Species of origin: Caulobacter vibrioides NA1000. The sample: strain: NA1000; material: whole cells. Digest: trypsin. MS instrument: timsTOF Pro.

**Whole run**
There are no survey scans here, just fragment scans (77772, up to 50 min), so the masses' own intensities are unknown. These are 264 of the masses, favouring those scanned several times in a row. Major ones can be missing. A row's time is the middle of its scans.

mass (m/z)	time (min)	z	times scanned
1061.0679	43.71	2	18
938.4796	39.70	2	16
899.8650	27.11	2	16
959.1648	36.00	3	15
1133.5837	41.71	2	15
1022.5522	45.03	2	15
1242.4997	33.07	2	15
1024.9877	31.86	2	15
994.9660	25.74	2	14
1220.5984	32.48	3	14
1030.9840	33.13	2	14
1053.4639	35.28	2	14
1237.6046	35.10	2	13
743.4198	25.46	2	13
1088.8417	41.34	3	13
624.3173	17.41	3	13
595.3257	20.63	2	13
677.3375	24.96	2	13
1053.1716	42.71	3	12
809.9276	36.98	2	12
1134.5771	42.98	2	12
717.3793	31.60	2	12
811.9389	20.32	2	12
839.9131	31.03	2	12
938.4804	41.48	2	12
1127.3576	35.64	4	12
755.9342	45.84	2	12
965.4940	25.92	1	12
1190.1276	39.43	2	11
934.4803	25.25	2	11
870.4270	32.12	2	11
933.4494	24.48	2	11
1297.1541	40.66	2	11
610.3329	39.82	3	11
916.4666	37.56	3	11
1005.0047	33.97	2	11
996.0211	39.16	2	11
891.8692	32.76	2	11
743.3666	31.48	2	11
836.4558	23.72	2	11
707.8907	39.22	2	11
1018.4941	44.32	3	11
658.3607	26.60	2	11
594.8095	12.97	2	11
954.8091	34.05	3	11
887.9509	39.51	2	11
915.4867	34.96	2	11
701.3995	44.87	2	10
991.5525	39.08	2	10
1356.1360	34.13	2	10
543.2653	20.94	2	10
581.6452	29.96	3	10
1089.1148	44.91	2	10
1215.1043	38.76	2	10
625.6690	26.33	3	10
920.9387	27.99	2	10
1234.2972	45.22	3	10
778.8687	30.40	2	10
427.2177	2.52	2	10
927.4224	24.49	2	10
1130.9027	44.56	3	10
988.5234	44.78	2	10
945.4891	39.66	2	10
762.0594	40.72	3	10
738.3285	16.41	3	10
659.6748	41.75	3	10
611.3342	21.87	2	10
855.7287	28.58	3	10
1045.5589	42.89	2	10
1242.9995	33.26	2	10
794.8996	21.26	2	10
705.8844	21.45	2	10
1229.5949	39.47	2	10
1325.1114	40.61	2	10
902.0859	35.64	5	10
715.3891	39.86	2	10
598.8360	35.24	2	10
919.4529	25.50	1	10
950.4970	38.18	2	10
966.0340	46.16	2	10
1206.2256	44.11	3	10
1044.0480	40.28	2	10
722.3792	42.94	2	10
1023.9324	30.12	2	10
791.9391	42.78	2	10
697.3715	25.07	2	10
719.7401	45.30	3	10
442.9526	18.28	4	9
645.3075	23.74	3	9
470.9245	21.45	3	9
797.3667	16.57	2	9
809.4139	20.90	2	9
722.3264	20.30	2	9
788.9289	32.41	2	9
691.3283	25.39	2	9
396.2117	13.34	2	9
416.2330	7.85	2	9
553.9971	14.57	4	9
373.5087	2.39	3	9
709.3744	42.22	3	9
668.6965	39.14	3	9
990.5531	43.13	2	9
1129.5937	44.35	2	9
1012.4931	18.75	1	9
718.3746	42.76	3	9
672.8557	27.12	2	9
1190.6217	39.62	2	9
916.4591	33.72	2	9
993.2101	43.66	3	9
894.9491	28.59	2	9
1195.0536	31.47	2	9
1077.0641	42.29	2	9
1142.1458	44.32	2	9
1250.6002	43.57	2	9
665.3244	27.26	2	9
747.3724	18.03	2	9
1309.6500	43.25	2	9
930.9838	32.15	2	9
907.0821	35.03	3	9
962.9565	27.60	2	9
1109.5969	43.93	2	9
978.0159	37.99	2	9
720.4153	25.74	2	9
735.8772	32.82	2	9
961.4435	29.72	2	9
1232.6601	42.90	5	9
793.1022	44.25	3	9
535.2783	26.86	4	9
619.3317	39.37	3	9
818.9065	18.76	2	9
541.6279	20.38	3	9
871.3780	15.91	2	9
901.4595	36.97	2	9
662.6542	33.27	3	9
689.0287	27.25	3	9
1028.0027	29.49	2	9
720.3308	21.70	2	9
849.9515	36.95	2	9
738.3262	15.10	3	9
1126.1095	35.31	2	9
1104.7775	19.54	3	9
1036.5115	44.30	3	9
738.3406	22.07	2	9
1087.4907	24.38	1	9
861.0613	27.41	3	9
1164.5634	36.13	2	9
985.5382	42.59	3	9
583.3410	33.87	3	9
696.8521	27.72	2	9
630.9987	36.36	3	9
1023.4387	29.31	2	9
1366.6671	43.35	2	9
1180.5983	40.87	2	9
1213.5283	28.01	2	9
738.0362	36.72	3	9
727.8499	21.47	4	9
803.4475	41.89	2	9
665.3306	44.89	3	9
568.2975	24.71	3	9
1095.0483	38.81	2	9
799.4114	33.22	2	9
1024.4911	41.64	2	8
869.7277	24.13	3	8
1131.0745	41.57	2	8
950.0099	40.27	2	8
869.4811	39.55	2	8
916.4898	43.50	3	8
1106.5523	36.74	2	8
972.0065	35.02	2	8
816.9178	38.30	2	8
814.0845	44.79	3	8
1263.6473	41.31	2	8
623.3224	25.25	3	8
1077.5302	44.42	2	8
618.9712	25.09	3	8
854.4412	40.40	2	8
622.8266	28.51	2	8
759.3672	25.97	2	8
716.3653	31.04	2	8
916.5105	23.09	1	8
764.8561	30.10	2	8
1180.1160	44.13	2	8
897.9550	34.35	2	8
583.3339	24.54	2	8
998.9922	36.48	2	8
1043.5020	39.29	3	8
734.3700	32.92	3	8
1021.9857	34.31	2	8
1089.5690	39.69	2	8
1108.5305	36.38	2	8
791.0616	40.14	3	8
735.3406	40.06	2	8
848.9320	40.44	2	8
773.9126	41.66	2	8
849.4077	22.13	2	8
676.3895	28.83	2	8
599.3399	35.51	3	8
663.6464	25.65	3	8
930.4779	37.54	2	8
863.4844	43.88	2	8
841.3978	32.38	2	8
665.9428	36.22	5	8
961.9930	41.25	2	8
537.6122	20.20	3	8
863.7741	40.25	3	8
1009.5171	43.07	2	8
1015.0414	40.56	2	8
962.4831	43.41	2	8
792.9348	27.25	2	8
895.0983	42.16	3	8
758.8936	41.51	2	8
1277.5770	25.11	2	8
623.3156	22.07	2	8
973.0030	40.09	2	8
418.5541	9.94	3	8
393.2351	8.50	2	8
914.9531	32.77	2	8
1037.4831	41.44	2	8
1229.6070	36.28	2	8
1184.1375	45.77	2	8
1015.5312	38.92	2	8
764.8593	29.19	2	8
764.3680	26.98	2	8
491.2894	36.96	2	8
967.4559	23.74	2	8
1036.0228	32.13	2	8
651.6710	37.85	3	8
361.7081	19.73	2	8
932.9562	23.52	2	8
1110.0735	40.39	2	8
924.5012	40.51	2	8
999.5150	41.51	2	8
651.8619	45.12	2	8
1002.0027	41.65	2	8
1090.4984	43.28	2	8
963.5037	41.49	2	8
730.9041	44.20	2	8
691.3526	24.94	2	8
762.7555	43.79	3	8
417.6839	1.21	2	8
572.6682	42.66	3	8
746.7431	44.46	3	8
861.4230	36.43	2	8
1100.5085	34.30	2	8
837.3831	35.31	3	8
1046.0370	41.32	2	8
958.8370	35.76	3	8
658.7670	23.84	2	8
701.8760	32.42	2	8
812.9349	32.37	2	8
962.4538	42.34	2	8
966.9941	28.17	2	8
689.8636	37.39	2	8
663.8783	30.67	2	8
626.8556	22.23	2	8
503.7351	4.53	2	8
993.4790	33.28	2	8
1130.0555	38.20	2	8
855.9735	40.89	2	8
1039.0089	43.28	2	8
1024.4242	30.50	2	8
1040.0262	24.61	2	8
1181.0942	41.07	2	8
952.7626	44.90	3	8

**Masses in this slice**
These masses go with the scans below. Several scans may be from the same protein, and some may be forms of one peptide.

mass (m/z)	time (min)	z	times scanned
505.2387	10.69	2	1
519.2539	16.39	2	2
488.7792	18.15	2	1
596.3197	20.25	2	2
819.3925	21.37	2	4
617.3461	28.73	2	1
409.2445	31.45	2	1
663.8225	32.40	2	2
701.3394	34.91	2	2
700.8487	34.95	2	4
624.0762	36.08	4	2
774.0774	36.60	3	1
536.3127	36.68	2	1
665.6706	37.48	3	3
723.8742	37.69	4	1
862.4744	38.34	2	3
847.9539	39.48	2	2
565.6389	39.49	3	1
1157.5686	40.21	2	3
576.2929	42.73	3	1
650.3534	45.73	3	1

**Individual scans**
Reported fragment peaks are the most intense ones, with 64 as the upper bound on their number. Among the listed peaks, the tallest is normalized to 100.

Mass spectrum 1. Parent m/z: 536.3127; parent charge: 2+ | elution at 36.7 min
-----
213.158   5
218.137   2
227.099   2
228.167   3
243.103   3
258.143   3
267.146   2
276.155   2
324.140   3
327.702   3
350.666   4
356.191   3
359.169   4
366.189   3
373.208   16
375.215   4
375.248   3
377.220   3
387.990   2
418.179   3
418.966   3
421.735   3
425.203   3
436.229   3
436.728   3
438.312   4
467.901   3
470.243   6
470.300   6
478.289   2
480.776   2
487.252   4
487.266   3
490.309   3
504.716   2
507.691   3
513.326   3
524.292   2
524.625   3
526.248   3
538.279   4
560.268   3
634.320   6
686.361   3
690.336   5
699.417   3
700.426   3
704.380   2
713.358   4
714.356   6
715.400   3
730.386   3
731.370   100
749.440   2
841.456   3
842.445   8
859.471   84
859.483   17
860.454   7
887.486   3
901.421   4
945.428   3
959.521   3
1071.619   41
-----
Assignment: IVKPFNPEK (high, 99%)
Source protein: Chemotaxis receiver domain protein cheYI (cheYI, A0A0H3C4N9)
Marked peaks:
-----
213.158   5 <b2>
218.137   2 <?>
227.099   2 <?>
228.167   3 <?>
243.103   3 <?>
258.143   3 <y2-H2O>
267.146   2 <?>
276.155   2 <y2>
324.140   3 <?>
327.702   3 <?>
350.666   4 <?>
356.191   3 <?>
359.169   4 <internal PFN>
366.189   3 <y6^2>
373.208   16 <y3>
375.215   4 <?>
375.248   3 <?>
377.220   3 <?>
387.990   2 <?>
418.179   3 <?>
418.966   3 <?>
421.735   3 <?>
425.203   3 <?>
436.229   3 <?>
436.728   3 <?>
438.312   4 <b4>
467.901   3 <?>
470.243   6 <?>
470.300   6 <?>
478.289   2 <?>
480.776   2 <?>
487.252   4 <y4>
487.266   3 <internal KPFN>
490.309   3 <?>
504.716   2 <?>
507.691   3 <?>
513.326   3 <?>
524.292   2 <?>
524.625   3 <?>
526.248   3 <?>
538.279   4 <?>
560.268   3 <?>
634.320   6 <y5>
686.361   3 <?>
690.336   5 <?>
699.417   3 <b6>
700.426   3 <?>
704.380   2 <?>
713.358   4 <y6-H2O>
714.356   6 <?>
715.400   3 <?>
730.386   3 <?>
731.370   100 <y6>
749.440   2 <?>
841.456   3 <y7-H2O>
842.445   8 <y7-NH3>
859.471   84 <y7>
859.483   17 <?>
860.454   7 <?>
887.486   3 <?>
901.421   4 <?>
945.428   3 <?>
959.521   3 <?>
1071.619   41 <p>
-----

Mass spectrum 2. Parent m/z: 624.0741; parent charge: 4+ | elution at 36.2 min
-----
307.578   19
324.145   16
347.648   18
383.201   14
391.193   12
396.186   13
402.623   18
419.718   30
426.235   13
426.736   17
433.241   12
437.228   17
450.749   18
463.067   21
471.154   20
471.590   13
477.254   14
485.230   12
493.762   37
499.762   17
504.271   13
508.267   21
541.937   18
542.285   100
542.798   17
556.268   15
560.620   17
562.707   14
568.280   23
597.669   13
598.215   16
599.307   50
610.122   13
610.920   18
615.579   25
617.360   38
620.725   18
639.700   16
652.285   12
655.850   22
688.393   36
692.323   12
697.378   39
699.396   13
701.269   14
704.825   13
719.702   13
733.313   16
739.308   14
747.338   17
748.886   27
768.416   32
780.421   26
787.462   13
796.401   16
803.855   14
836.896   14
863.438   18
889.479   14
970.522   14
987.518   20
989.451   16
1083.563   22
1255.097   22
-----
Assignment: FLHWLATEGQINPPDEKEAVAK (fairly high, 90%)
Source protein: Xaa-pro aminopeptidase (CCNA_01593, A0A0H3C8H0)
Marked peaks:
-----
307.578   19 <?>
324.145   16 <?>
347.648   18 <?>
383.201   14 <?>
391.193   12 <?>
396.186   13 <?>
402.623   18 <?>
419.718   30 <?>
426.235   13 <b7-H2O^2>
426.736   17 <?>
433.241   12 <?>
437.228   17 <internal LHW>
450.749   18 <?>
463.067   21 <?>
471.154   20 <?>
471.590   13 <?>
477.254   14 <?>
485.230   12 <?>
493.762   37 <y9^2>
499.762   17 <b8^2>
504.271   13 <?>
508.267   21 <internal HWLA>
541.937   18 <?>
542.285   100 <y10^2>
542.798   17 <?>
556.268   15 <?>
560.620   17 <?>
562.707   14 <?>
568.280   23 <?>
597.669   13 <?>
598.215   16 <?>
599.307   50 <y11^2>
610.122   13 <?>
610.920   18 <?>
615.579   25 <?>
617.360   38 <?>
620.725   18 <?>
639.700   16 <?>
652.285   12 <?>
655.850   22 <y12^2>
688.393   36 <?>
692.323   12 <?>
697.378   39 <b5>
699.396   13 <?>
701.269   14 <?>
704.825   13 <?>
719.702   13 <?>
733.313   16 <?>
739.308   14 <?>
747.338   17 <?>
748.886   27 <?>
768.416   32 <b6>
780.421   26 <?>
787.462   13 <?>
796.401   16 <?>
803.855   14 <?>
836.896   14 <?>
863.438   18 <y16^2>
889.479   14 <?>
970.522   14 <?>
987.518   20 <?>
989.451   16 <?>
1083.563   22 <y10>
1255.097   22 <?>
-----

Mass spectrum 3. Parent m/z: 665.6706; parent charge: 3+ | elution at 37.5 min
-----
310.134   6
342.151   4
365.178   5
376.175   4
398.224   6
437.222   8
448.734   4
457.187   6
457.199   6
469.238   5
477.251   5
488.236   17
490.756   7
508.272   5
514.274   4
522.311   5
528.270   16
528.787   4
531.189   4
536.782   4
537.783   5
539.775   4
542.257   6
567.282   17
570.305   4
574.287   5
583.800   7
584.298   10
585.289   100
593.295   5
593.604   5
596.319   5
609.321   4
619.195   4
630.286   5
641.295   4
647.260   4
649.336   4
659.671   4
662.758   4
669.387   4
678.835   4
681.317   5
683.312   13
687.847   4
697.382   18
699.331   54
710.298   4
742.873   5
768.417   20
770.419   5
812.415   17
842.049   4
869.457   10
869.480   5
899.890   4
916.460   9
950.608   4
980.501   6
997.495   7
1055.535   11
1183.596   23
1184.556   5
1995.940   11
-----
Relative to scan 2, the neutral mass is about 498.28 Da lighter. The peaks in common include that scan's b5 and b6. Moved by the same mass: that scan's y10 to 585.289 (y5 here).
Assignment: FLHWLATEGQINPPDEK (high, 99%)
Source protein: Xaa-pro aminopeptidase (CCNA_01593, A0A0H3C8H0)
Marked peaks:
-----
310.134   6 <?>
342.151   4 <?>
365.178   5 <?>
376.175   4 <?>
398.224   6 <?>
437.222   8 <?>
448.734   4 <?>
457.187   6 <?>
457.199   6 <?>
469.238   5 <?>
477.251   5 <?>
488.236   17 <y4>
490.756   7 <b8-H2O^2>
508.272   5 <?>
514.274   4 <?>
522.311   5 <?>
528.270   16 <b9^2>
528.787   4 <?>
531.189   4 <?>
536.782   4 <?>
537.783   5 <?>
539.775   4 <?>
542.257   6 <?>
567.282   17 <y5-H2O>
570.305   4 <?>
574.287   5 <?>
583.800   7 <?>
584.298   10 <b4>
585.289   100 <y5>
593.295   5 <?>
593.604   5 <?>
596.319   5 <?>
609.321   4 <?>
619.195   4 <?>
630.286   5 <?>
641.295   4 <?>
647.260   4 <?>
649.336   4 <?>
659.671   4 <p-H2O^3>
662.758   4 <?>
669.387   4 <a5>
678.835   4 <?>
681.317   5 <y6-H2O>
683.312   13 <?>
687.847   4 <?>
697.382   18 <b5>
699.331   54 <y6>
710.298   4 <?>
742.873   5 <?>
768.417   20 <b6>
770.419   5 <?>
812.415   17 <y7>
842.049   4 <?>
869.457   10 <?>
869.480   5 <?>
899.890   4 <?>
916.460   9 <?>
950.608   4 <?>
980.501   6 <b8-H2O>
997.495   7 <y9>
1055.535   11 <b9>
1183.596   23 <b10>
1184.556   5 <?>
1995.940   11 <?>
-----

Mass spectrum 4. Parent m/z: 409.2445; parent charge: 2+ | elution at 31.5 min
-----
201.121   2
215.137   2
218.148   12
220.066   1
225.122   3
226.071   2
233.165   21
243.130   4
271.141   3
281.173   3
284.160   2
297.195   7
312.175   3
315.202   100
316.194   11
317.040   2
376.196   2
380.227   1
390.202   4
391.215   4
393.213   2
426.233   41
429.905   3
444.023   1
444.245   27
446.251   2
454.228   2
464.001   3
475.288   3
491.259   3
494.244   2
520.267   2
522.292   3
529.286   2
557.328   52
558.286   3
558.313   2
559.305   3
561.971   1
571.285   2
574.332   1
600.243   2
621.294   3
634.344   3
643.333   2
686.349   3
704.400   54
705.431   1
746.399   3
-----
Assignment: LFLEPAK (high, 99%)
Source protein: Xaa-pro aminopeptidase (CCNA_01593, A0A0H3C8H0)
Marked peaks:
-----
201.121   2 <y2-NH3>
215.137   2 <?>
218.148   12 <y2>
220.066   1 <?>
225.122   3 <?>
226.071   2 <?>
233.165   21 <a2>
243.130   4 <?>
271.141   3 <?>
281.173   3 <?>
284.160   2 <?>
297.195   7 <?>
312.175   3 <?>
315.202   100 <y3>
316.194   11 <?>
317.040   2 <?>
376.196   2 <?>
380.227   1 <?>
390.202   4 <internal FLE>
391.215   4 <?>
393.213   2 <?>
426.233   41 <y4-H2O>
429.905   3 <?>
444.023   1 <?>
444.245   27 <y4>
446.251   2 <?>
454.228   2 <?>
464.001   3 <?>
475.288   3 <?>
491.259   3 <?>
494.244   2 <?>
520.267   2 <?>
522.292   3 <?>
529.286   2 <?>
557.328   52 <y5>
558.286   3 <?>
558.313   2 <?>
559.305   3 <?>
561.971   1 <?>
571.285   2 <?>
574.332   1 <?>
600.243   2 <?>
621.294   3 <?>
634.344   3 <?>
643.333   2 <?>
686.349   3 <?>
704.400   54 <y6>
705.431   1 <?>
746.399   3 <?>
-----

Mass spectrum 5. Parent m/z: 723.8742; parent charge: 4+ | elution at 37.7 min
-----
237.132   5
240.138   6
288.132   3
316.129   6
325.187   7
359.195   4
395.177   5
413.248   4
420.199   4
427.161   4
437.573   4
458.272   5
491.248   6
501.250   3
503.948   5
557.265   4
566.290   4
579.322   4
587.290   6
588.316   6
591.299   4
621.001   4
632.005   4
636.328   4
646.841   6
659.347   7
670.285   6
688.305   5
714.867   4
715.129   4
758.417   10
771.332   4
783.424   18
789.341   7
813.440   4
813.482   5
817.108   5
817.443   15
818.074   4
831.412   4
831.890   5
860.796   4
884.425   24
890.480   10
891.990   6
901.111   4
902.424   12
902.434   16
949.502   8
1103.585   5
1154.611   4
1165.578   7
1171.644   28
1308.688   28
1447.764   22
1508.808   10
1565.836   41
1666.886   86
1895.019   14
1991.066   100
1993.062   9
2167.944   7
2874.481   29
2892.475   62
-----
Assignment: EWEKDTLPNLTGTVHAWRPQGSLTR (high, 99%)
Source protein: NADH dehydrogenase (CCNA_01964, A0A0H3C8M7)
Marked peaks:
-----
237.132   5 <?>
240.138   6 <?>
288.132   3 <a2>
316.129   6 <b2>
325.187   7 <internal LPN>
359.195   4 <internal TGTV>
395.177   5 <b6^2>
413.248   4 <?>
420.199   4 <?>
427.161   4 <b3-H2O>
437.573   4 <?>
458.272   5 <y4-H2O>
491.248   6 <?>
501.250   3 <?>
503.948   5 <?>
557.265   4 <b9^2>
566.290   4 <?>
579.322   4 <?>
587.290   6 <?>
588.316   6 <?>
591.299   4 <?>
621.001   4 <?>
632.005   4 <y17^3>
636.328   4 <?>
646.841   6 <?>
659.347   7 <?>
670.285   6 <b5-H2O>
688.305   5 <b5>
714.867   4 <?>
715.129   4 <?>
758.417   10 <y7>
771.332   4 <b6-H2O>
783.424   18 <y14^2>
789.341   7 <b6>
813.440   4 <?>
813.482   5 <?>
817.108   5 <?>
817.443   15 <?>
818.074   4 <?>
831.412   4 <?>
831.890   5 <?>
860.796   4 <?>
884.425   24 <b7-H2O>
890.480   10 <y16^2>
891.990   6 <?>
901.111   4 <?>
902.424   12 <b7>
902.434   16 <?>
949.502   8 <?>
1103.585   5 <?>
1154.611   4 <y10-NH3>
1165.578   7 <?>
1171.644   28 <y10>
1308.688   28 <y11>
1447.764   22 <?>
1508.808   10 <y13>
1565.836   41 <y14>
1666.886   86 <y15>
1895.019   14 <?>
1991.066   100 <y18>
1993.062   9 <?>
2167.944   7 <?>
2874.481   29 <?>
2892.475   62 <p>
-----

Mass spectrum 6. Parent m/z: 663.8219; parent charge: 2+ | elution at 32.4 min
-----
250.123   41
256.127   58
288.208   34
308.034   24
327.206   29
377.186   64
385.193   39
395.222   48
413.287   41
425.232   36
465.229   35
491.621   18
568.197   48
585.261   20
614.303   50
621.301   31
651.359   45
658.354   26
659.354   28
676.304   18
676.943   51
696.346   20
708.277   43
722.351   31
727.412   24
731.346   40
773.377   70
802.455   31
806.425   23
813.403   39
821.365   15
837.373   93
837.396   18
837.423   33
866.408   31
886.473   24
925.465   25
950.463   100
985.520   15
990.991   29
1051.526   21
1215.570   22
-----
Assignment: NYVIDTVEM[Oxidation]AR (fairly high, 90%)
Source protein: Protease HtpX homolog (htpX, B8H051)
Marked peaks:
-----
250.123   41 <a2>
256.127   58 <?>
288.208   34 <?>
308.034   24 <?>
327.206   29 <?>
377.186   64 <b3>
385.193   39 <?>
395.222   48 <?>
413.287   41 <?>
425.232   36 <?>
465.229   35 <?>
491.621   18 <?>
568.197   48 <?>
585.261   20 <?>
614.303   50 <?>
621.301   31 <y5>
651.359   45 <?>
658.354   26 <y6-CH4SO>
659.354   28 <?>
676.304   18 <?>
676.943   51 <?>
696.346   20 <?>
708.277   43 <?>
722.351   31 <y6>
727.412   24 <?>
731.346   40 <?>
773.377   70 <y7-CH4SO>
802.455   31 <?>
806.425   23 <?>
813.403   39 <?>
821.365   15 <?>
837.373   93 <y7>
837.396   18 <?>
837.423   33 <?>
866.408   31 <?>
886.473   24 <?>
925.465   25 <?>
950.463   100 <y8>
985.520   15 <?>
990.991   29 <?>
1051.526   21 <?>
1215.570   22 <?>
-----

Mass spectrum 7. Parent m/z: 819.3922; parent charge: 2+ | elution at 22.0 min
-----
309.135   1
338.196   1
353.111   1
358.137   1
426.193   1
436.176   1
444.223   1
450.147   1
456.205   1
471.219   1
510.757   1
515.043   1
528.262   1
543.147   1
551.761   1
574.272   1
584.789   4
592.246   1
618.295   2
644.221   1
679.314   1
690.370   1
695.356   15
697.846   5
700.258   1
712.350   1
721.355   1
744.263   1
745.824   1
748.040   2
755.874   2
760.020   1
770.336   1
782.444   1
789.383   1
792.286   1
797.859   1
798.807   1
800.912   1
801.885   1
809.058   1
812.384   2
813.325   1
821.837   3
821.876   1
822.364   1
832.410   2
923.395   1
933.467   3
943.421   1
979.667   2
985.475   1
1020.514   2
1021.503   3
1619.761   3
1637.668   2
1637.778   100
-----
Assignment: GADNLFSTHPATHNR (high, 99%)
Source protein: Protease HtpX homolog (htpX, B8H051)
Marked peaks:
-----
309.135   1 <?>
338.196   1 <?>
353.111   1 <?>
358.137   1 <b4>
426.193   1 <?>
436.176   1 <?>
444.223   1 <?>
450.147   1 <?>
456.205   1 <?>
471.219   1 <b5>
510.757   1 <y9^2>
515.043   1 <?>
528.262   1 <?>
543.147   1 <?>
551.761   1 <?>
574.272   1 <?>
584.789   4 <?>
592.246   1 <?>
618.295   2 <b6>
644.221   1 <?>
679.314   1 <?>
690.370   1 <?>
695.356   15 <y6>
697.846   5 <y12^2>
700.258   1 <?>
712.350   1 <?>
721.355   1 <?>
744.263   1 <?>
745.824   1 <?>
748.040   2 <?>
755.874   2 <?>
760.020   1 <?>
770.336   1 <?>
782.444   1 <?>
789.383   1 <?>
792.286   1 <?>
797.859   1 <?>
798.807   1 <?>
800.912   1 <?>
801.885   1 <?>
809.058   1 <?>
812.384   2 <?>
813.325   1 <?>
821.837   3 <?>
821.876   1 <?>
822.364   1 <?>
832.410   2 <y7>
923.395   1 <?>
933.467   3 <y8>
943.421   1 <b9>
979.667   2 <?>
985.475   1 <?>
1020.514   2 <y9>
1021.503   3 <?>
1619.761   3 <?>
1637.668   2 <?>
1637.778   100 <p>
-----

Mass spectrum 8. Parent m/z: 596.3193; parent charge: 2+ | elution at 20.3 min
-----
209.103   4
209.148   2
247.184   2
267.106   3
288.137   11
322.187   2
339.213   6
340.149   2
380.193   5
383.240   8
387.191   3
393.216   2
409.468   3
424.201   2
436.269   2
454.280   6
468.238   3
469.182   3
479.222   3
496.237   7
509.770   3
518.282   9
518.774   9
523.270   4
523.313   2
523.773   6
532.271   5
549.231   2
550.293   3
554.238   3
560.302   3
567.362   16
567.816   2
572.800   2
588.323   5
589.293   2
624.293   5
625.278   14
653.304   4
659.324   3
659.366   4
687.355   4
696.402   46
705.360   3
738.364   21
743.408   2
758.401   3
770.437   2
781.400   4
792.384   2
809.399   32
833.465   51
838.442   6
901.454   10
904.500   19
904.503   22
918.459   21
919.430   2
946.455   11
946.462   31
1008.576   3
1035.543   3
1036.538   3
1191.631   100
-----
Assignment: GVMAHELAHVK (high, 99%)
Source protein: Protease HtpX homolog (htpX, B8H051)
Marked peaks:
-----
209.103   4 <internal AH>
209.148   2 <?>
247.184   2 <?>
267.106   3 <?>
288.137   11 <b3>
322.187   2 <internal LAH>
339.213   6 <?>
340.149   2 <?>
380.193   5 <internal HEL>
383.240   8 <y3>
387.191   3 <?>
393.216   2 <?>
409.468   3 <?>
424.201   2 <?>
436.269   2 <y4-H2O>
454.280   6 <y4>
468.238   3 <a5>
469.182   3 <?>
479.222   3 <?>
496.237   7 <b5>
509.770   3 <y9-NH3^2>
518.282   9 <y9^2>
518.774   9 <?>
523.270   4 <b10^2>
523.313   2 <?>
523.773   6 <?>
532.271   5 <?>
549.231   2 <?>
550.293   3 <?>
554.238   3 <?>
560.302   3 <?>
567.362   16 <y5>
567.816   2 <y10^2>
572.800   2 <?>
588.323   5 <?>
589.293   2 <?>
624.293   5 <?>
625.278   14 <b6>
653.304   4 <?>
659.324   3 <?>
659.366   4 <?>
687.355   4 <?>
696.402   46 <y6>
705.360   3 <?>
738.364   21 <b7>
743.408   2 <?>
758.401   3 <?>
770.437   2 <?>
781.400   4 <a8>
792.384   2 <?>
809.399   32 <b8>
833.465   51 <y7>
838.442   6 <?>
901.454   10 <?>
904.500   19 <y8>
904.503   22 <?>
918.459   21 <a9>
919.430   2 <?>
946.455   11 <b9>
946.462   31 <?>
1008.576   3 <?>
1035.543   3 <y9>
1036.538   3 <y9+i>
1191.631   100 <p>
-----

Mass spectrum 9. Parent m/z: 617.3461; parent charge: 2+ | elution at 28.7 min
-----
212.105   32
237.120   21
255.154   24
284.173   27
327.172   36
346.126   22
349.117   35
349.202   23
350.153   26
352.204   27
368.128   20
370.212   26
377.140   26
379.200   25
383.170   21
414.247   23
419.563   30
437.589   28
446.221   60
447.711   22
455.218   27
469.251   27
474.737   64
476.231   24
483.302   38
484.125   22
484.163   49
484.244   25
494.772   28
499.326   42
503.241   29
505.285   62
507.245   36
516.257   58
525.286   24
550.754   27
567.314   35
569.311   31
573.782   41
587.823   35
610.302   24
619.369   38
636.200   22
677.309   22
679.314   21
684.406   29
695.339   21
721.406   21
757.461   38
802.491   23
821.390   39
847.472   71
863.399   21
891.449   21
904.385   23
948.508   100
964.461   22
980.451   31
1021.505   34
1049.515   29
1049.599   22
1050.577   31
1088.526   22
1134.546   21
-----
Assignment: AITTYANPALAK (fairly high, 90%)
Source protein: Transporter, major facilitator superfamily (CCNA_01031, A0A0H3C6B2)
Marked peaks:
-----
212.105   32 <?>
237.120   21 <?>
255.154   24 <?>
284.173   27 <?>
327.172   36 <?>
346.126   22 <?>
349.117   35 <?>
349.202   23 <?>
350.153   26 <?>
352.204   27 <?>
368.128   20 <?>
370.212   26 <?>
377.140   26 <?>
379.200   25 <?>
383.170   21 <?>
414.247   23 <?>
419.563   30 <?>
437.589   28 <?>
446.221   60 <?>
447.711   22 <?>
455.218   27 <?>
469.251   27 <?>
474.737   64 <?>
476.231   24 <?>
483.302   38 <?>
484.125   22 <?>
484.163   49 <?>
484.244   25 <?>
494.772   28 <?>
499.326   42 <y5>
503.241   29 <?>
505.285   62 <?>
507.245   36 <?>
516.257   58 <?>
525.286   24 <y10^2>
550.754   27 <?>
567.314   35 <?>
569.311   31 <?>
573.782   41 <?>
587.823   35 <?>
610.302   24 <?>
619.369   38 <?>
636.200   22 <?>
677.309   22 <?>
679.314   21 <?>
684.406   29 <y7>
695.339   21 <?>
721.406   21 <?>
757.461   38 <?>
802.491   23 <?>
821.390   39 <?>
847.472   71 <y8>
863.399   21 <?>
891.449   21 <?>
904.385   23 <?>
948.508   100 <y9>
964.461   22 <?>
980.451   31 <?>
1021.505   34 <?>
1049.515   29 <?>
1049.599   22 <?>
1050.577   31 <?>
1088.526   22 <?>
1134.546   21 <?>
-----

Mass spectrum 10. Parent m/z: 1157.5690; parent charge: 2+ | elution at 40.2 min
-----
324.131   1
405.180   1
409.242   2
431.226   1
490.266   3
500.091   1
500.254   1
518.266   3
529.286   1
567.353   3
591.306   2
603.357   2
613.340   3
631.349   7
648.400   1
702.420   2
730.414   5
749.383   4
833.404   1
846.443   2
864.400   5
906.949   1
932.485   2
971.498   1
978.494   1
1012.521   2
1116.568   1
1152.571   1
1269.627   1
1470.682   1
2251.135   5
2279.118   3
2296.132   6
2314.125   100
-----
Assignment: M[Oxidation]GSLLLVDSGGQYLDGTTDVTR (fairly high, 90%)
Source protein: Xaa-pro aminopeptidase (CCNA_01593, A0A0H3C8H0)
Marked peaks:
-----
324.131   1 <?>
405.180   1 <b4>
409.242   2 <?>
431.226   1 <?>
490.266   3 <y4>
500.091   1 <?>
500.254   1 <b5-H2O>
518.266   3 <b5>
529.286   1 <?>
567.353   3 <b6-CH4SO>
591.306   2 <y5>
603.357   2 <a6>
613.340   3 <b6-H2O>
631.349   7 <b6>
648.400   1 <?>
702.420   2 <a7>
730.414   5 <b7>
749.383   4 <y7>
833.404   1 <y16-H2O^2>
846.443   2 <?>
864.400   5 <y8>
906.949   1 <?>
932.485   2 <b9>
971.498   1 <b10-H2O>
978.494   1 <?>
1012.521   2 <?>
1116.568   1 <?>
1152.571   1 <?>
1269.627   1 <?>
1470.682   1 <?>
2251.135   5 <?>
2279.118   3 <?>
2296.132   6 <?>
2314.125   100 <p>
-----

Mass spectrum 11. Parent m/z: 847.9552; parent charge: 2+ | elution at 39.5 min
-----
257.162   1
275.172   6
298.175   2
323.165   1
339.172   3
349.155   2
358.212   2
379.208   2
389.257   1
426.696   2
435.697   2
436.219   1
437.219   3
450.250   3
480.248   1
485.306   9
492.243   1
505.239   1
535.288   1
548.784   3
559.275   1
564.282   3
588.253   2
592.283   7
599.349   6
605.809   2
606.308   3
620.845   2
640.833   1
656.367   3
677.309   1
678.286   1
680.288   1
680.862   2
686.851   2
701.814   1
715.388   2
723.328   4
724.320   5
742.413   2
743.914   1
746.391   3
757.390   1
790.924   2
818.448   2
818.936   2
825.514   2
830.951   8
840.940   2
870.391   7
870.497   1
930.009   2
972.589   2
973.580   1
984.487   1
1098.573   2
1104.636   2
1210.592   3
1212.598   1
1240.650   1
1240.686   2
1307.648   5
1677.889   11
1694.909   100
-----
Assignment: NPATAHMFIINPLAGK (high, 99%)
Source protein: Protease HtpX homolog (htpX, B8H051)
Marked peaks:
-----
257.162   1 <y3-H2O>
275.172   6 <y3>
298.175   2 <?>
323.165   1 <?>
339.172   3 <?>
349.155   2 <?>
358.212   2 <?>
379.208   2 <?>
389.257   1 <?>
426.696   2 <b8-H2O^2>
435.697   2 <b8^2>
436.219   1 <?>
437.219   3 <b5-H2O>
450.250   3 <?>
480.248   1 <?>
485.306   9 <y5>
492.243   1 <b9^2>
505.239   1 <?>
535.288   1 <?>
548.784   3 <b10^2>
559.275   1 <?>
564.282   3 <?>
588.253   2 <?>
592.283   7 <b6>
599.349   6 <y6>
605.809   2 <b11^2>
606.308   3 <b11^2+i>
620.845   2 <y11^2>
640.833   1 <?>
656.367   3 <y12^2>
677.309   1 <?>
678.286   1 <?>
680.288   1 <?>
680.862   2 <?>
686.851   2 <?>
701.814   1 <?>
715.388   2 <?>
723.328   4 <b7>
724.320   5 <?>
742.413   2 <y14^2>
743.914   1 <?>
746.391   3 <b14^2>
757.390   1 <?>
790.924   2 <y15^2>
818.448   2 <?>
818.936   2 <?>
825.514   2 <y8>
830.951   8 <?>
840.940   2 <?>
870.391   7 <b8>
870.497   1 <?>
930.009   2 <?>
972.589   2 <y9>
973.580   1 <?>
984.487   1 <?>
1098.573   2 <?>
1104.636   2 <?>
1210.592   3 <b11>
1212.598   1 <?>
1240.650   1 <?>
1240.686   2 <y11>
1307.648   5 <b12>
1677.889   11 <?>
1694.909   100 <p>
-----

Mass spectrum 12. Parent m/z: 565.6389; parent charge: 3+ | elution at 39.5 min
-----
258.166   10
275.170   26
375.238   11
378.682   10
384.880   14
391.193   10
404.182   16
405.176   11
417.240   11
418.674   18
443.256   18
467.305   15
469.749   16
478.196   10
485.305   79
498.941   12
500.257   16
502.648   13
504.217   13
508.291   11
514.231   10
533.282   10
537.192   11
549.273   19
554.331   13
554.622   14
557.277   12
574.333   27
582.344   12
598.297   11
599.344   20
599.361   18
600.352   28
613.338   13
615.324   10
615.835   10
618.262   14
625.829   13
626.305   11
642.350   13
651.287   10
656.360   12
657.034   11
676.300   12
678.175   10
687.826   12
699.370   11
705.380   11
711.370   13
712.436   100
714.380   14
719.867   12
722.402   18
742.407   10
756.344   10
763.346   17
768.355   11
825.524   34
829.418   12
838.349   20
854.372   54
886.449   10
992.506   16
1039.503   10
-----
The same neutral mass as scan 11, in a different charge state and at about the same time. The peaks in common include scan 11's y3, y5, y6, y8, y12^2 and y14^2.
Assignment: NPATAHMFIINPLAGK (fairly high, 90%)
Source protein: Protease HtpX homolog (htpX, B8H051)
Marked peaks:
-----
258.166   10 <?>
275.170   26 <y3>
375.238   11 <?>
378.682   10 <?>
384.880   14 <?>
391.193   10 <?>
404.182   16 <?>
405.176   11 <?>
417.240   11 <?>
418.674   18 <?>
443.256   18 <?>
467.305   15 <?>
469.749   16 <?>
478.196   10 <?>
485.305   79 <y5>
498.941   12 <?>
500.257   16 <?>
502.648   13 <?>
504.217   13 <?>
508.291   11 <?>
514.231   10 <?>
533.282   10 <?>
537.192   11 <?>
549.273   19 <?>
554.331   13 <?>
554.622   14 <?>
557.277   12 <?>
574.333   27 <?>
582.344   12 <?>
598.297   11 <?>
599.344   20 <y6>
599.361   18 <?>
600.352   28 <?>
613.338   13 <?>
615.324   10 <?>
615.835   10 <?>
618.262   14 <?>
625.829   13 <?>
626.305   11 <?>
642.350   13 <?>
651.287   10 <?>
656.360   12 <y12^2>
657.034   11 <?>
676.300   12 <?>
678.175   10 <?>
687.826   12 <?>
699.370   11 <?>
705.380   11 <?>
711.370   13 <?>
712.436   100 <y7>
714.380   14 <?>
719.867   12 <?>
722.402   18 <?>
742.407   10 <y14^2>
756.344   10 <?>
763.346   17 <?>
768.355   11 <?>
825.524   34 <y8>
829.418   12 <?>
838.349   20 <?>
854.372   54 <?>
886.449   10 <?>
992.506   16 <?>
1039.503   10 <?>
-----

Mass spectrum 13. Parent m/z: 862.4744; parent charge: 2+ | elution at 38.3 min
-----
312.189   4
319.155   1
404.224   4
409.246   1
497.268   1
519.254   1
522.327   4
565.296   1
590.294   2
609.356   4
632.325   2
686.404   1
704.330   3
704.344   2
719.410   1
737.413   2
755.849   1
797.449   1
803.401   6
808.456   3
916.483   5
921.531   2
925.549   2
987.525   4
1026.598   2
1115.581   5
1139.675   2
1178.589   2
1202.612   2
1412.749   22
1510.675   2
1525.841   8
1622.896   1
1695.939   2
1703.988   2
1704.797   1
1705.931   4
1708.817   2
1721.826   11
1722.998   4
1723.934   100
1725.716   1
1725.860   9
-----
Assignment: TPLPLSQAIVNADGTAR (high, 99%)
Source protein: Xaa-pro aminopeptidase (CCNA_01593, A0A0H3C8H0)
Marked peaks:
-----
312.189   4 <b3>
319.155   1 <?>
404.224   4 <y4>
409.246   1 <b4>
497.268   1 <internal PLSQA>
519.254   1 <y5>
522.327   4 <b5>
565.296   1 <?>
590.294   2 <y6>
609.356   4 <b6>
632.325   2 <?>
686.404   1 <?>
704.330   3 <y7>
704.344   2 <?>
719.410   1 <b7-H2O>
737.413   2 <b7>
755.849   1 <?>
797.449   1 <?>
803.401   6 <y8>
808.456   3 <b8>
916.483   5 <y9>
921.531   2 <b9>
925.549   2 <?>
987.525   4 <y10>
1026.598   2 <?>
1115.581   5 <y11>
1139.675   2 <?>
1178.589   2 <?>
1202.612   2 <y12>
1412.749   22 <y14>
1510.675   2 <?>
1525.841   8 <y15>
1622.896   1 <y16>
1695.939   2 <?>
1703.988   2 <?>
1704.797   1 <?>
1705.931   4 <?>
1708.817   2 <?>
1721.826   11 <?>
1722.998   4 <?>
1723.934   100 <p>
1725.716   1 <?>
1725.860   9 <?>
-----
Probably co-isolated: QGQGLVITPQLQQAIK (2+, m/z 861.50): 797.449 [b8]; 925.549 [y8]; 1026.598 [y9]; 1139.675 [y10]

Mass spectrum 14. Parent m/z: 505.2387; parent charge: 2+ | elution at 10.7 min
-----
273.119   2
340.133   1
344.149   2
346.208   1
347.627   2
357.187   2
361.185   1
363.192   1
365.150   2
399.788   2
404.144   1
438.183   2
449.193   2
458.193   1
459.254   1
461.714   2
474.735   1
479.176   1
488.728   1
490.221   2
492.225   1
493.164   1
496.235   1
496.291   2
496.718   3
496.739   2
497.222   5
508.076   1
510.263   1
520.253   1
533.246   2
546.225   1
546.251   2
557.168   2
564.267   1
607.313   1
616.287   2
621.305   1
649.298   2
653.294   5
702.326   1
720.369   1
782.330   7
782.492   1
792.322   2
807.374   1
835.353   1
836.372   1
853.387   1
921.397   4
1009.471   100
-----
Assignment: AREYEADR (high, 99%)
Source protein: Protease HtpX homolog (htpX, B8H051)
Marked peaks:
-----
273.119   2 <y2-NH3>
340.133   1 <?>
344.149   2 <?>
346.208   1 <?>
347.627   2 <?>
357.187   2 <b3>
361.185   1 <y3>
363.192   1 <?>
365.150   2 <?>
399.788   2 <?>
404.144   1 <?>
438.183   2 <?>
449.193   2 <?>
458.193   1 <?>
459.254   1 <?>
461.714   2 <?>
474.735   1 <?>
479.176   1 <?>
488.728   1 <?>
490.221   2 <y4>
492.225   1 <?>
493.164   1 <?>
496.235   1 <p-H2O^2>
496.291   2 <?>
496.718   3 <p-NH3^2>
496.739   2 <?>
497.222   5 <?>
508.076   1 <?>
510.263   1 <?>
520.253   1 <b4>
533.246   2 <?>
546.225   1 <?>
546.251   2 <?>
557.168   2 <?>
564.267   1 <?>
607.313   1 <?>
616.287   2 <?>
621.305   1 <?>
649.298   2 <b5>
653.294   5 <y5>
702.326   1 <b6-H2O>
720.369   1 <?>
782.330   7 <y6>
782.492   1 <?>
792.322   2 <?>
807.374   1 <?>
835.353   1 <b7>
836.372   1 <?>
853.387   1 <?>
921.397   4 <y7-NH3>
1009.471   100 <p>
-----

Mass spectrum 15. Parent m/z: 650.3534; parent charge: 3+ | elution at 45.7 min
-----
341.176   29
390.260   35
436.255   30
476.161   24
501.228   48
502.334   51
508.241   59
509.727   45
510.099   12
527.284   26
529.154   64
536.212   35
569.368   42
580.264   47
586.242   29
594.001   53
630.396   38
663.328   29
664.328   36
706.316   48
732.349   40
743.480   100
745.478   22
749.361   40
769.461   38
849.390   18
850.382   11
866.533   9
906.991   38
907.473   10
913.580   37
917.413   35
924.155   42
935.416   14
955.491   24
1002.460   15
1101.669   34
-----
Assignment: DPDHAAVAASTGLLQLLTR (fairly high, 90%)
Source protein: Protease HtpX homolog (htpX, B8H051)
Marked peaks:
-----
341.176   29 <?>
390.260   35 <?>
436.255   30 <?>
476.161   24 <?>
501.228   48 <?>
502.334   51 <y4>
508.241   59 <?>
509.727   45 <b11-H2O^2>
510.099   12 <?>
527.284   26 <?>
529.154   64 <?>
536.212   35 <b5>
569.368   42 <?>
580.264   47 <?>
586.242   29 <?>
594.001   53 <?>
630.396   38 <y5>
663.328   29 <?>
664.328   36 <?>
706.316   48 <b7>
732.349   40 <?>
743.480   100 <y6>
745.478   22 <?>
749.361   40 <?>
769.461   38 <?>
849.390   18 <?>
850.382   11 <?>
866.533   9 <?>
906.991   38 <?>
907.473   10 <?>
913.580   37 <y8>
917.413   35 <b10-H2O>
924.155   42 <?>
935.416   14 <b10>
955.491   24 <?>
1002.460   15 <?>
1101.669   34 <y10>
-----

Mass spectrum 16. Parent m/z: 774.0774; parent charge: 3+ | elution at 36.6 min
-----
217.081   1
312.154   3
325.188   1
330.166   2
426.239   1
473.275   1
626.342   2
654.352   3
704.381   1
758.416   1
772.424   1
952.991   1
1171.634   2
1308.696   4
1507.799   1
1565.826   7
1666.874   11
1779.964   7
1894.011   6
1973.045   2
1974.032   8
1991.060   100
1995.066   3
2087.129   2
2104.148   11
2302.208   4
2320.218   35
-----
Relative to scan 5, the neutral mass is about 572.26 Da lighter. Shared peaks include that scan's y7, y10, y11, y14, y15 and y18. Shifted by that mass: that scan's b6 to 217.081 (b2 here), b7 to 330.166 (b3 here).
Assignment: DTLPNLTGTVHAWRPQGSLTR (high, 99%)
Source protein: NADH dehydrogenase (CCNA_01964, A0A0H3C8M7)
Marked peaks:
-----
217.081   1 <b2>
312.154   3 <b3-H2O>
325.188   1 <internal LPN>
330.166   2 <b3>
426.239   1 <?>
473.275   1 <?>
626.342   2 <?>
654.352   3 <b6>
704.381   1 <y12^2>
758.416   1 <y7>
772.424   1 <?>
952.991   1 <?>
1171.634   2 <y10>
1308.696   4 <y11>
1507.799   1 <?>
1565.826   7 <y14>
1666.874   11 <y15>
1779.964   7 <y16>
1894.011   6 <y17>
1973.045   2 <y18-H2O>
1974.032   8 <y18-NH3>
1991.060   100 <y18>
1995.066   3 <?>
2087.129   2 <y19-NH3>
2104.148   11 <y19>
2302.208   4 <?>
2320.218   35 <p>
-----

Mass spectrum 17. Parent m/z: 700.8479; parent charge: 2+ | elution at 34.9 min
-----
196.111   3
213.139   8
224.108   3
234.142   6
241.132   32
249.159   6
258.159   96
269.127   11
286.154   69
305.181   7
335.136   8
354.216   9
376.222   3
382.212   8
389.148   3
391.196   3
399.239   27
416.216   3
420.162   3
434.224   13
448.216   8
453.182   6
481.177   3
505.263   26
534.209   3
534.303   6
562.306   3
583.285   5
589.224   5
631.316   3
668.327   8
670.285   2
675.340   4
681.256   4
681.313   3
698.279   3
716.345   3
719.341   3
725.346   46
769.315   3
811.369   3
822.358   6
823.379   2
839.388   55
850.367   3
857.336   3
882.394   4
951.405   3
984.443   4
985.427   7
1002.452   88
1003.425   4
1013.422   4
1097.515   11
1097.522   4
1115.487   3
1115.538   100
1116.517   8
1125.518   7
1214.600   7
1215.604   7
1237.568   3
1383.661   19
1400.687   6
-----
Assignment: WVIYNGYAEASK (high, 99%)
Source protein: NADH dehydrogenase (CCNA_01964, A0A0H3C8M7)
Marked peaks:
-----
196.111   3 <?>
213.139   8 <?>
224.108   3 <?>
234.142   6 <y2>
241.132   32 <?>
249.159   6 <?>
258.159   96 <a2>
269.127   11 <?>
286.154   69 <b2>
305.181   7 <y3>
335.136   8 <internal YNG>
354.216   9 <?>
376.222   3 <internal VIY>
382.212   8 <?>
389.148   3 <?>
391.196   3 <internal IYN>
399.239   27 <b3>
416.216   3 <y4-H2O>
420.162   3 <?>
434.224   13 <y4>
448.216   8 <internal IYNG>
453.182   6 <?>
481.177   3 <?>
505.263   26 <y5>
534.209   3 <?>
534.303   6 <a4>
562.306   3 <b4>
583.285   5 <?>
589.224   5 <?>
631.316   3 <?>
668.327   8 <y6>
670.285   2 <?>
675.340   4 <?>
681.256   4 <?>
681.313   3 <?>
698.279   3 <?>
716.345   3 <b6-NH3>
719.341   3 <?>
725.346   46 <y7>
769.315   3 <?>
811.369   3 <?>
822.358   6 <y8-NH3>
823.379   2 <?>
839.388   55 <y8>
850.367   3 <?>
857.336   3 <?>
882.394   4 <?>
951.405   3 <?>
984.443   4 <y9-H2O>
985.427   7 <y9-NH3>
1002.452   88 <y9>
1003.425   4 <?>
1013.422   4 <?>
1097.515   11 <?>
1097.522   4 <y10-H2O>
1115.487   3 <?>
1115.538   100 <y10>
1116.517   8 <?>
1125.518   7 <?>
1214.600   7 <y11>
1215.604   7 <y11+i>
1237.568   3 <?>
1383.661   19 <?>
1400.687   6 <p>
-----

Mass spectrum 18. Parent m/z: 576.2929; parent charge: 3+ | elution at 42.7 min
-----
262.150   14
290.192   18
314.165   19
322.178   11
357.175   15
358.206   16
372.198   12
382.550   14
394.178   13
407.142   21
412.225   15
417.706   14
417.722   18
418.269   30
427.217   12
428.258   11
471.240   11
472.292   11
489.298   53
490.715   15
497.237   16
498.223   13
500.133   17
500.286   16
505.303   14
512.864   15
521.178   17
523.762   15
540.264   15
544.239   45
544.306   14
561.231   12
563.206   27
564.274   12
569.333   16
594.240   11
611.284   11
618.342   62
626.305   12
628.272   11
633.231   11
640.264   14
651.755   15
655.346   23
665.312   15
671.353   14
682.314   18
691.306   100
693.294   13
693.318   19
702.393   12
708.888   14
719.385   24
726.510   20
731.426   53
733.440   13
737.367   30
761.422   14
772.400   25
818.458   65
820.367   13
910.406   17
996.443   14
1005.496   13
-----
Assignment: KADNDFFASLEASIAK (fairly high, 90%)
Source protein: TolA protein (tolA, A0A0H3CD06)
Marked peaks:
-----
262.150   14 <?>
290.192   18 <?>
314.165   19 <?>
322.178   11 <?>
357.175   15 <?>
358.206   16 <?>
372.198   12 <?>
382.550   14 <?>
394.178   13 <?>
407.142   21 <?>
412.225   15 <?>
417.706   14 <?>
417.722   18 <?>
418.269   30 <y4>
427.217   12 <?>
428.258   11 <?>
471.240   11 <?>
472.292   11 <?>
489.298   53 <y5>
490.715   15 <?>
497.237   16 <?>
498.223   13 <?>
500.133   17 <?>
500.286   16 <?>
505.303   14 <?>
512.864   15 <?>
521.178   17 <?>
523.762   15 <?>
540.264   15 <?>
544.239   45 <b5>
544.306   14 <?>
561.231   12 <?>
563.206   27 <?>
564.274   12 <?>
569.333   16 <?>
594.240   11 <?>
611.284   11 <b11-NH3^2>
618.342   62 <y6>
626.305   12 <?>
628.272   11 <?>
633.231   11 <?>
640.264   14 <?>
651.755   15 <?>
655.346   23 <?>
665.312   15 <?>
671.353   14 <?>
682.314   18 <?>
691.306   100 <b6>
693.294   13 <?>
693.318   19 <?>
702.393   12 <?>
708.888   14 <?>
719.385   24 <?>
726.510   20 <?>
731.426   53 <y7>
733.440   13 <?>
737.367   30 <?>
761.422   14 <?>
772.400   25 <?>
818.458   65 <y8>
820.367   13 <b7-H2O>
910.406   17 <?>
996.443   14 <b9>
1005.496   13 <?>
-----

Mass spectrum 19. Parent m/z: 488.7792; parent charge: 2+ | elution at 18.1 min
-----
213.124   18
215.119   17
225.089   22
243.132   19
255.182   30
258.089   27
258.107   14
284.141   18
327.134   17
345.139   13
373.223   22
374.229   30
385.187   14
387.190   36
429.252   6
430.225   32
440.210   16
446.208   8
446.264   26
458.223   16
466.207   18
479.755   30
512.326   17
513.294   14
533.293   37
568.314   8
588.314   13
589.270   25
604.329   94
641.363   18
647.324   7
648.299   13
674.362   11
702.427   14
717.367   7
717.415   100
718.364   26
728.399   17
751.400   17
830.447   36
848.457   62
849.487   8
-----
Assignment: KMIASGEIK (high, 99%)
Source protein: Transcriptional regulator vanR (vanR, A0A0H3C9V9)
Marked peaks:
-----
213.124   18 <?>
215.119   17 <y4-NH3^2>
225.089   22 <?>
243.132   19 <internal EI>
255.182   30 <?>
258.089   27 <?>
258.107   14 <?>
284.141   18 <?>
327.134   17 <?>
345.139   13 <internal ASGE>
373.223   22 <b3>
374.229   30 <?>
385.187   14 <?>
387.190   36 <internal SGEI>
429.252   6 <?>
430.225   32 <?>
440.210   16 <?>
446.208   8 <?>
446.264   26 <y4>
458.223   16 <?>
466.207   18 <?>
479.755   30 <?>
512.326   17 <?>
513.294   14 <b5-H2O>
533.293   37 <y5>
568.314   8 <?>
588.314   13 <b6>
589.270   25 <?>
604.329   94 <y6>
641.363   18 <?>
647.324   7 <?>
648.299   13 <?>
674.362   11 <?>
702.427   14 <?>
717.367   7 <b7>
717.415   100 <y7>
718.364   26 <?>
728.399   17 <?>
751.400   17 <?>
830.447   36 <b8>
848.457   62 <y8>
849.487   8 <?>
-----

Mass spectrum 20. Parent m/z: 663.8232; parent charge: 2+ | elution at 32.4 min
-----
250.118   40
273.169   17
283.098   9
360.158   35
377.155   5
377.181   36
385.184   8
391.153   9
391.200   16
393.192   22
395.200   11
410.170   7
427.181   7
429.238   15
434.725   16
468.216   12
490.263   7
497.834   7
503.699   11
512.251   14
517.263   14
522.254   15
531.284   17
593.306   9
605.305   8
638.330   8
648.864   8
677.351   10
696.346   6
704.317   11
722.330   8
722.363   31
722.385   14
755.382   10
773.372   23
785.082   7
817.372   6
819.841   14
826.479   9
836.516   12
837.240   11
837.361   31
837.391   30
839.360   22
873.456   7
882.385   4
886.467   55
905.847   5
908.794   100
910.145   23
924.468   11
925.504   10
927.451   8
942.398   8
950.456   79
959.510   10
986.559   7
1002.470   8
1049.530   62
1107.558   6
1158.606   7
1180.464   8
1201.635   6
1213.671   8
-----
Same precursor as scan 6 and at about the same time. Recurring here: that scan's b3, y6, y7 and y8.
Assignment: NYVIDTVEM[Oxidation]AR (high, 99%)
Source protein: Protease HtpX homolog (htpX, B8H051)
Marked peaks:
-----
250.118   40 <a2>
273.169   17 <?>
283.098   9 <?>
360.158   35 <b3-NH3>
377.155   5 <?>
377.181   36 <b3>
385.184   8 <?>
391.153   9 <?>
391.200   16 <?>
393.192   22 <y3>
395.200   11 <?>
410.170   7 <?>
427.181   7 <?>
429.238   15 <internal VIDT>
434.725   16 <?>
468.216   12 <?>
490.263   7 <b4>
497.834   7 <?>
503.699   11 <?>
512.251   14 <?>
517.263   14 <?>
522.254   15 <?>
531.284   17 <?>
593.306   9 <?>
605.305   8 <b5>
638.330   8 <?>
648.864   8 <?>
677.351   10 <?>
696.346   6 <?>
704.317   11 <?>
722.330   8 <?>
722.363   31 <y6>
722.385   14 <?>
755.382   10 <?>
773.372   23 <?>
785.082   7 <?>
817.372   6 <?>
819.841   14 <?>
826.479   9 <?>
836.516   12 <?>
837.240   11 <?>
837.361   31 <?>
837.391   30 <y7>
839.360   22 <?>
873.456   7 <?>
882.385   4 <?>
886.467   55 <y8-CH4SO>
905.847   5 <?>
908.794   100 <?>
910.145   23 <?>
924.468   11 <?>
925.504   10 <?>
927.451   8 <?>
942.398   8 <?>
950.456   79 <y8>
959.510   10 <?>
986.559   7 <?>
1002.470   8 <?>
1049.530   62 <y9>
1107.558   6 <?>
1158.606   7 <?>
1180.464   8 <?>
1201.635   6 <?>
1213.671   8 <?>
-----

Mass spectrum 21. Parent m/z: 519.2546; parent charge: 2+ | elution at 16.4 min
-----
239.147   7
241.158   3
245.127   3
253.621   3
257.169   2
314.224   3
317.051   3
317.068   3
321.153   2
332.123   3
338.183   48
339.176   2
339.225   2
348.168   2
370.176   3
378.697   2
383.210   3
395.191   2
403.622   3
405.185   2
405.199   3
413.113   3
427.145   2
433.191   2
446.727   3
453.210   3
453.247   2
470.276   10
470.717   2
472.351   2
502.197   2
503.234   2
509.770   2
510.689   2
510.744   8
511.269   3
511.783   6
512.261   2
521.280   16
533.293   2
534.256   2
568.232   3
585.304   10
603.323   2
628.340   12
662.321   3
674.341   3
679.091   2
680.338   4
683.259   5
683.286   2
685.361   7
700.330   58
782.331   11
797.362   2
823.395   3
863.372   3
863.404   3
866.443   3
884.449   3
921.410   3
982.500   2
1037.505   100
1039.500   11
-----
Assignment: VRVDDDYR (high, 99%)
Source protein: Chemotaxis receiver domain protein cheYI (cheYI, A0A0H3C4N9)
Marked peaks:
-----
239.147   7 <b2-NH3>
241.158   3 <?>
245.127   3 <?>
253.621   3 <?>
257.169   2 <?>
314.224   3 <?>
317.051   3 <?>
317.068   3 <?>
321.153   2 <y2-NH3>
332.123   3 <?>
338.183   48 <y2>
339.176   2 <?>
339.225   2 <?>
348.168   2 <?>
370.176   3 <?>
378.697   2 <?>
383.210   3 <?>
395.191   2 <?>
403.622   3 <?>
405.185   2 <?>
405.199   3 <?>
413.113   3 <?>
427.145   2 <?>
433.191   2 <?>
446.727   3 <?>
453.210   3 <y3>
453.247   2 <b4-NH3>
470.276   10 <b4>
470.717   2 <?>
472.351   2 <?>
502.197   2 <?>
503.234   2 <?>
509.770   2 <?>
510.689   2 <?>
510.744   8 <p-NH3^2>
511.269   3 <?>
511.783   6 <?>
512.261   2 <?>
521.280   16 <?>
533.293   2 <?>
534.256   2 <?>
568.232   3 <y4>
585.304   10 <b5>
603.323   2 <?>
628.340   12 <?>
662.321   3 <?>
674.341   3 <?>
679.091   2 <?>
680.338   4 <?>
683.259   5 <y5>
683.286   2 <b6-NH3>
685.361   7 <?>
700.330   58 <b6>
782.331   11 <y6>
797.362   2 <?>
823.395   3 <?>
863.372   3 <?>
863.404   3 <b7>
866.443   3 <?>
884.449   3 <?>
921.410   3 <y7-NH3>
982.500   2 <?>
1037.505   100 <p>
1039.500   11 <?>
-----

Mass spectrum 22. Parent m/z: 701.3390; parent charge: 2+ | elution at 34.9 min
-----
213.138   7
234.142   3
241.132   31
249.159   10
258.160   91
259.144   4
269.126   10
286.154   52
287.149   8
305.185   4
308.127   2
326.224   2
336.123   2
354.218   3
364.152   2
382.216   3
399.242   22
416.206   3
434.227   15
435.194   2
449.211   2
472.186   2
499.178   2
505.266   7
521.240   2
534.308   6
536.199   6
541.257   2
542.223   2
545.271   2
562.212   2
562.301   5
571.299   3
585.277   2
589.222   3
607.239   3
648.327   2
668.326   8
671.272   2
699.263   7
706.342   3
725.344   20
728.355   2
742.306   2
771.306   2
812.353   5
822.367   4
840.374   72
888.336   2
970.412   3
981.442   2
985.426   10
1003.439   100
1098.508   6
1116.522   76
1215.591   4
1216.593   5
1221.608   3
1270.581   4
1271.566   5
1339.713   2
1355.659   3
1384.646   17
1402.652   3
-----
Against scan 17, the neutral mass is about 0.98 Da heavier. The peaks in common include scan 17's b3, b4, y2, y3, y4, y5, y6 and y7. Shifted by that mass: scan 17's y8 to 840.374, y9 to 1003.439, y10 to 1116.522, y11 to 1215.591.
Assignment: WVIYN[Deamidated]GYAEASK (high, 99%)
Source protein: NADH dehydrogenase (CCNA_01964, A0A0H3C8M7)
Marked peaks:
-----
213.138   7 <?>
234.142   3 <y2>
241.132   31 <?>
249.159   10 <?>
258.160   91 <a2>
259.144   4 <?>
269.126   10 <?>
286.154   52 <b2>
287.149   8 <?>
305.185   4 <y3>
308.127   2 <?>
326.224   2 <?>
336.123   2 <?>
354.218   3 <?>
364.152   2 <internal YAE>
382.216   3 <?>
399.242   22 <b3>
416.206   3 <?>
434.227   15 <y4>
435.194   2 <?>
449.211   2 <?>
472.186   2 <?>
499.178   2 <?>
505.266   7 <y5>
521.240   2 <?>
534.308   6 <a4>
536.199   6 <?>
541.257   2 <?>
542.223   2 <?>
545.271   2 <?>
562.212   2 <?>
562.301   5 <b4>
571.299   3 <?>
585.277   2 <?>
589.222   3 <?>
607.239   3 <?>
648.327   2 <?>
668.326   8 <y6>
671.272   2 <?>
699.263   7 <?>
706.342   3 <?>
725.344   20 <y7>
728.355   2 <?>
742.306   2 <?>
771.306   2 <?>
812.353   5 <?>
822.367   4 <y8-H2O>
840.374   72 <y8>
888.336   2 <?>
970.412   3 <?>
981.442   2 <?>
985.426   10 <y9-H2O>
1003.439   100 <y9>
1098.508   6 <y10-H2O>
1116.522   76 <y10>
1215.591   4 <y11>
1216.593   5 <y11+i>
1221.608   3 <?>
1270.581   4 <?>
1271.566   5 <?>
1339.713   2 <?>
1355.659   3 <?>
1384.646   17 <?>
1402.652   3 <?>
-----

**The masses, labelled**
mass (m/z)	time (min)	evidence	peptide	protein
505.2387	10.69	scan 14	AREYEADR	htpX
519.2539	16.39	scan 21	VRVDDDYR	cheYI
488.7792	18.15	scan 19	KMIASGEIK	vanR
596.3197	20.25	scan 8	GVMAHELAHVK	htpX
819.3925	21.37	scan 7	GADNLFSTHPATHNR	htpX
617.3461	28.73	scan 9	AITTYANPALAK	Transporter, major facilitator superfamily (A0A0H3C6B2)
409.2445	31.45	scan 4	LFLEPAK	Xaa-pro aminopeptidase (A0A0H3C8H0)
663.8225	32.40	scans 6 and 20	NYVIDTVEM[Oxidation]AR	htpX
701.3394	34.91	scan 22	WVIYN[Deamidated]GYAEASK	NADH dehydrogenase (A0A0H3C8M7)
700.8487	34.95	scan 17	WVIYNGYAEASK	NADH dehydrogenase (A0A0H3C8M7)
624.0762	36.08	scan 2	FLHWLATEGQINPPDEKEAVAK	Xaa-pro aminopeptidase (A0A0H3C8H0)
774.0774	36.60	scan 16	DTLPNLTGTVHAWRPQGSLTR	NADH dehydrogenase (A0A0H3C8M7)
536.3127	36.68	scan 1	IVKPFNPEK	cheYI
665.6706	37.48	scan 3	FLHWLATEGQINPPDEK	Xaa-pro aminopeptidase (A0A0H3C8H0)
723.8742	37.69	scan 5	EWEKDTLPNLTGTVHAWRPQGSLTR	NADH dehydrogenase (A0A0H3C8M7)
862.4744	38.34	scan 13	TPLPLSQAIVNADGTAR	Xaa-pro aminopeptidase (A0A0H3C8H0)
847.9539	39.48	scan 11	NPATAHMFIINPLAGK	htpX
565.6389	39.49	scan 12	NPATAHMFIINPLAGK	htpX
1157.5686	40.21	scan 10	M[Oxidation]GSLLLVDSGGQYLDGTTDVTR	Xaa-pro aminopeptidase (A0A0H3C8H0)
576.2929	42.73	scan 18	KADNDFFASLEASIAK	tolA
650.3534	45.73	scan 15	DPDHAAVAASTGLLQLLTR	htpX

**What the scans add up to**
- Scans 1 and 21: 2 peptides of Chemotaxis receiver domain protein cheYI (cheYI, A0A0H3C4N9). These scans cover residues 68-75 and 103-111 of its 121 residues.
- Scans 2, 3, 4, 10 and 13: 5 peptides of Xaa-pro aminopeptidase (CCNA_01593, A0A0H3C8H0). These scans cover residues 220-243, 334-355 and 398-419 of its 603 residues.
- Scans 5, 16, 17 and 22: 3 peptides of NADH dehydrogenase (CCNA_01964, A0A0H3C8M7). These scans cover residues 53-64 and 90-114 of its 131 residues.
- Scans 6, 7, 8, 11, 12, 14, 15 and 20: 6 peptides of Protease HtpX homolog (htpX, B8H051). These scans cover residues 72-82, 107-125, 130-140, 207-214 and 249-279 of its 316 residues.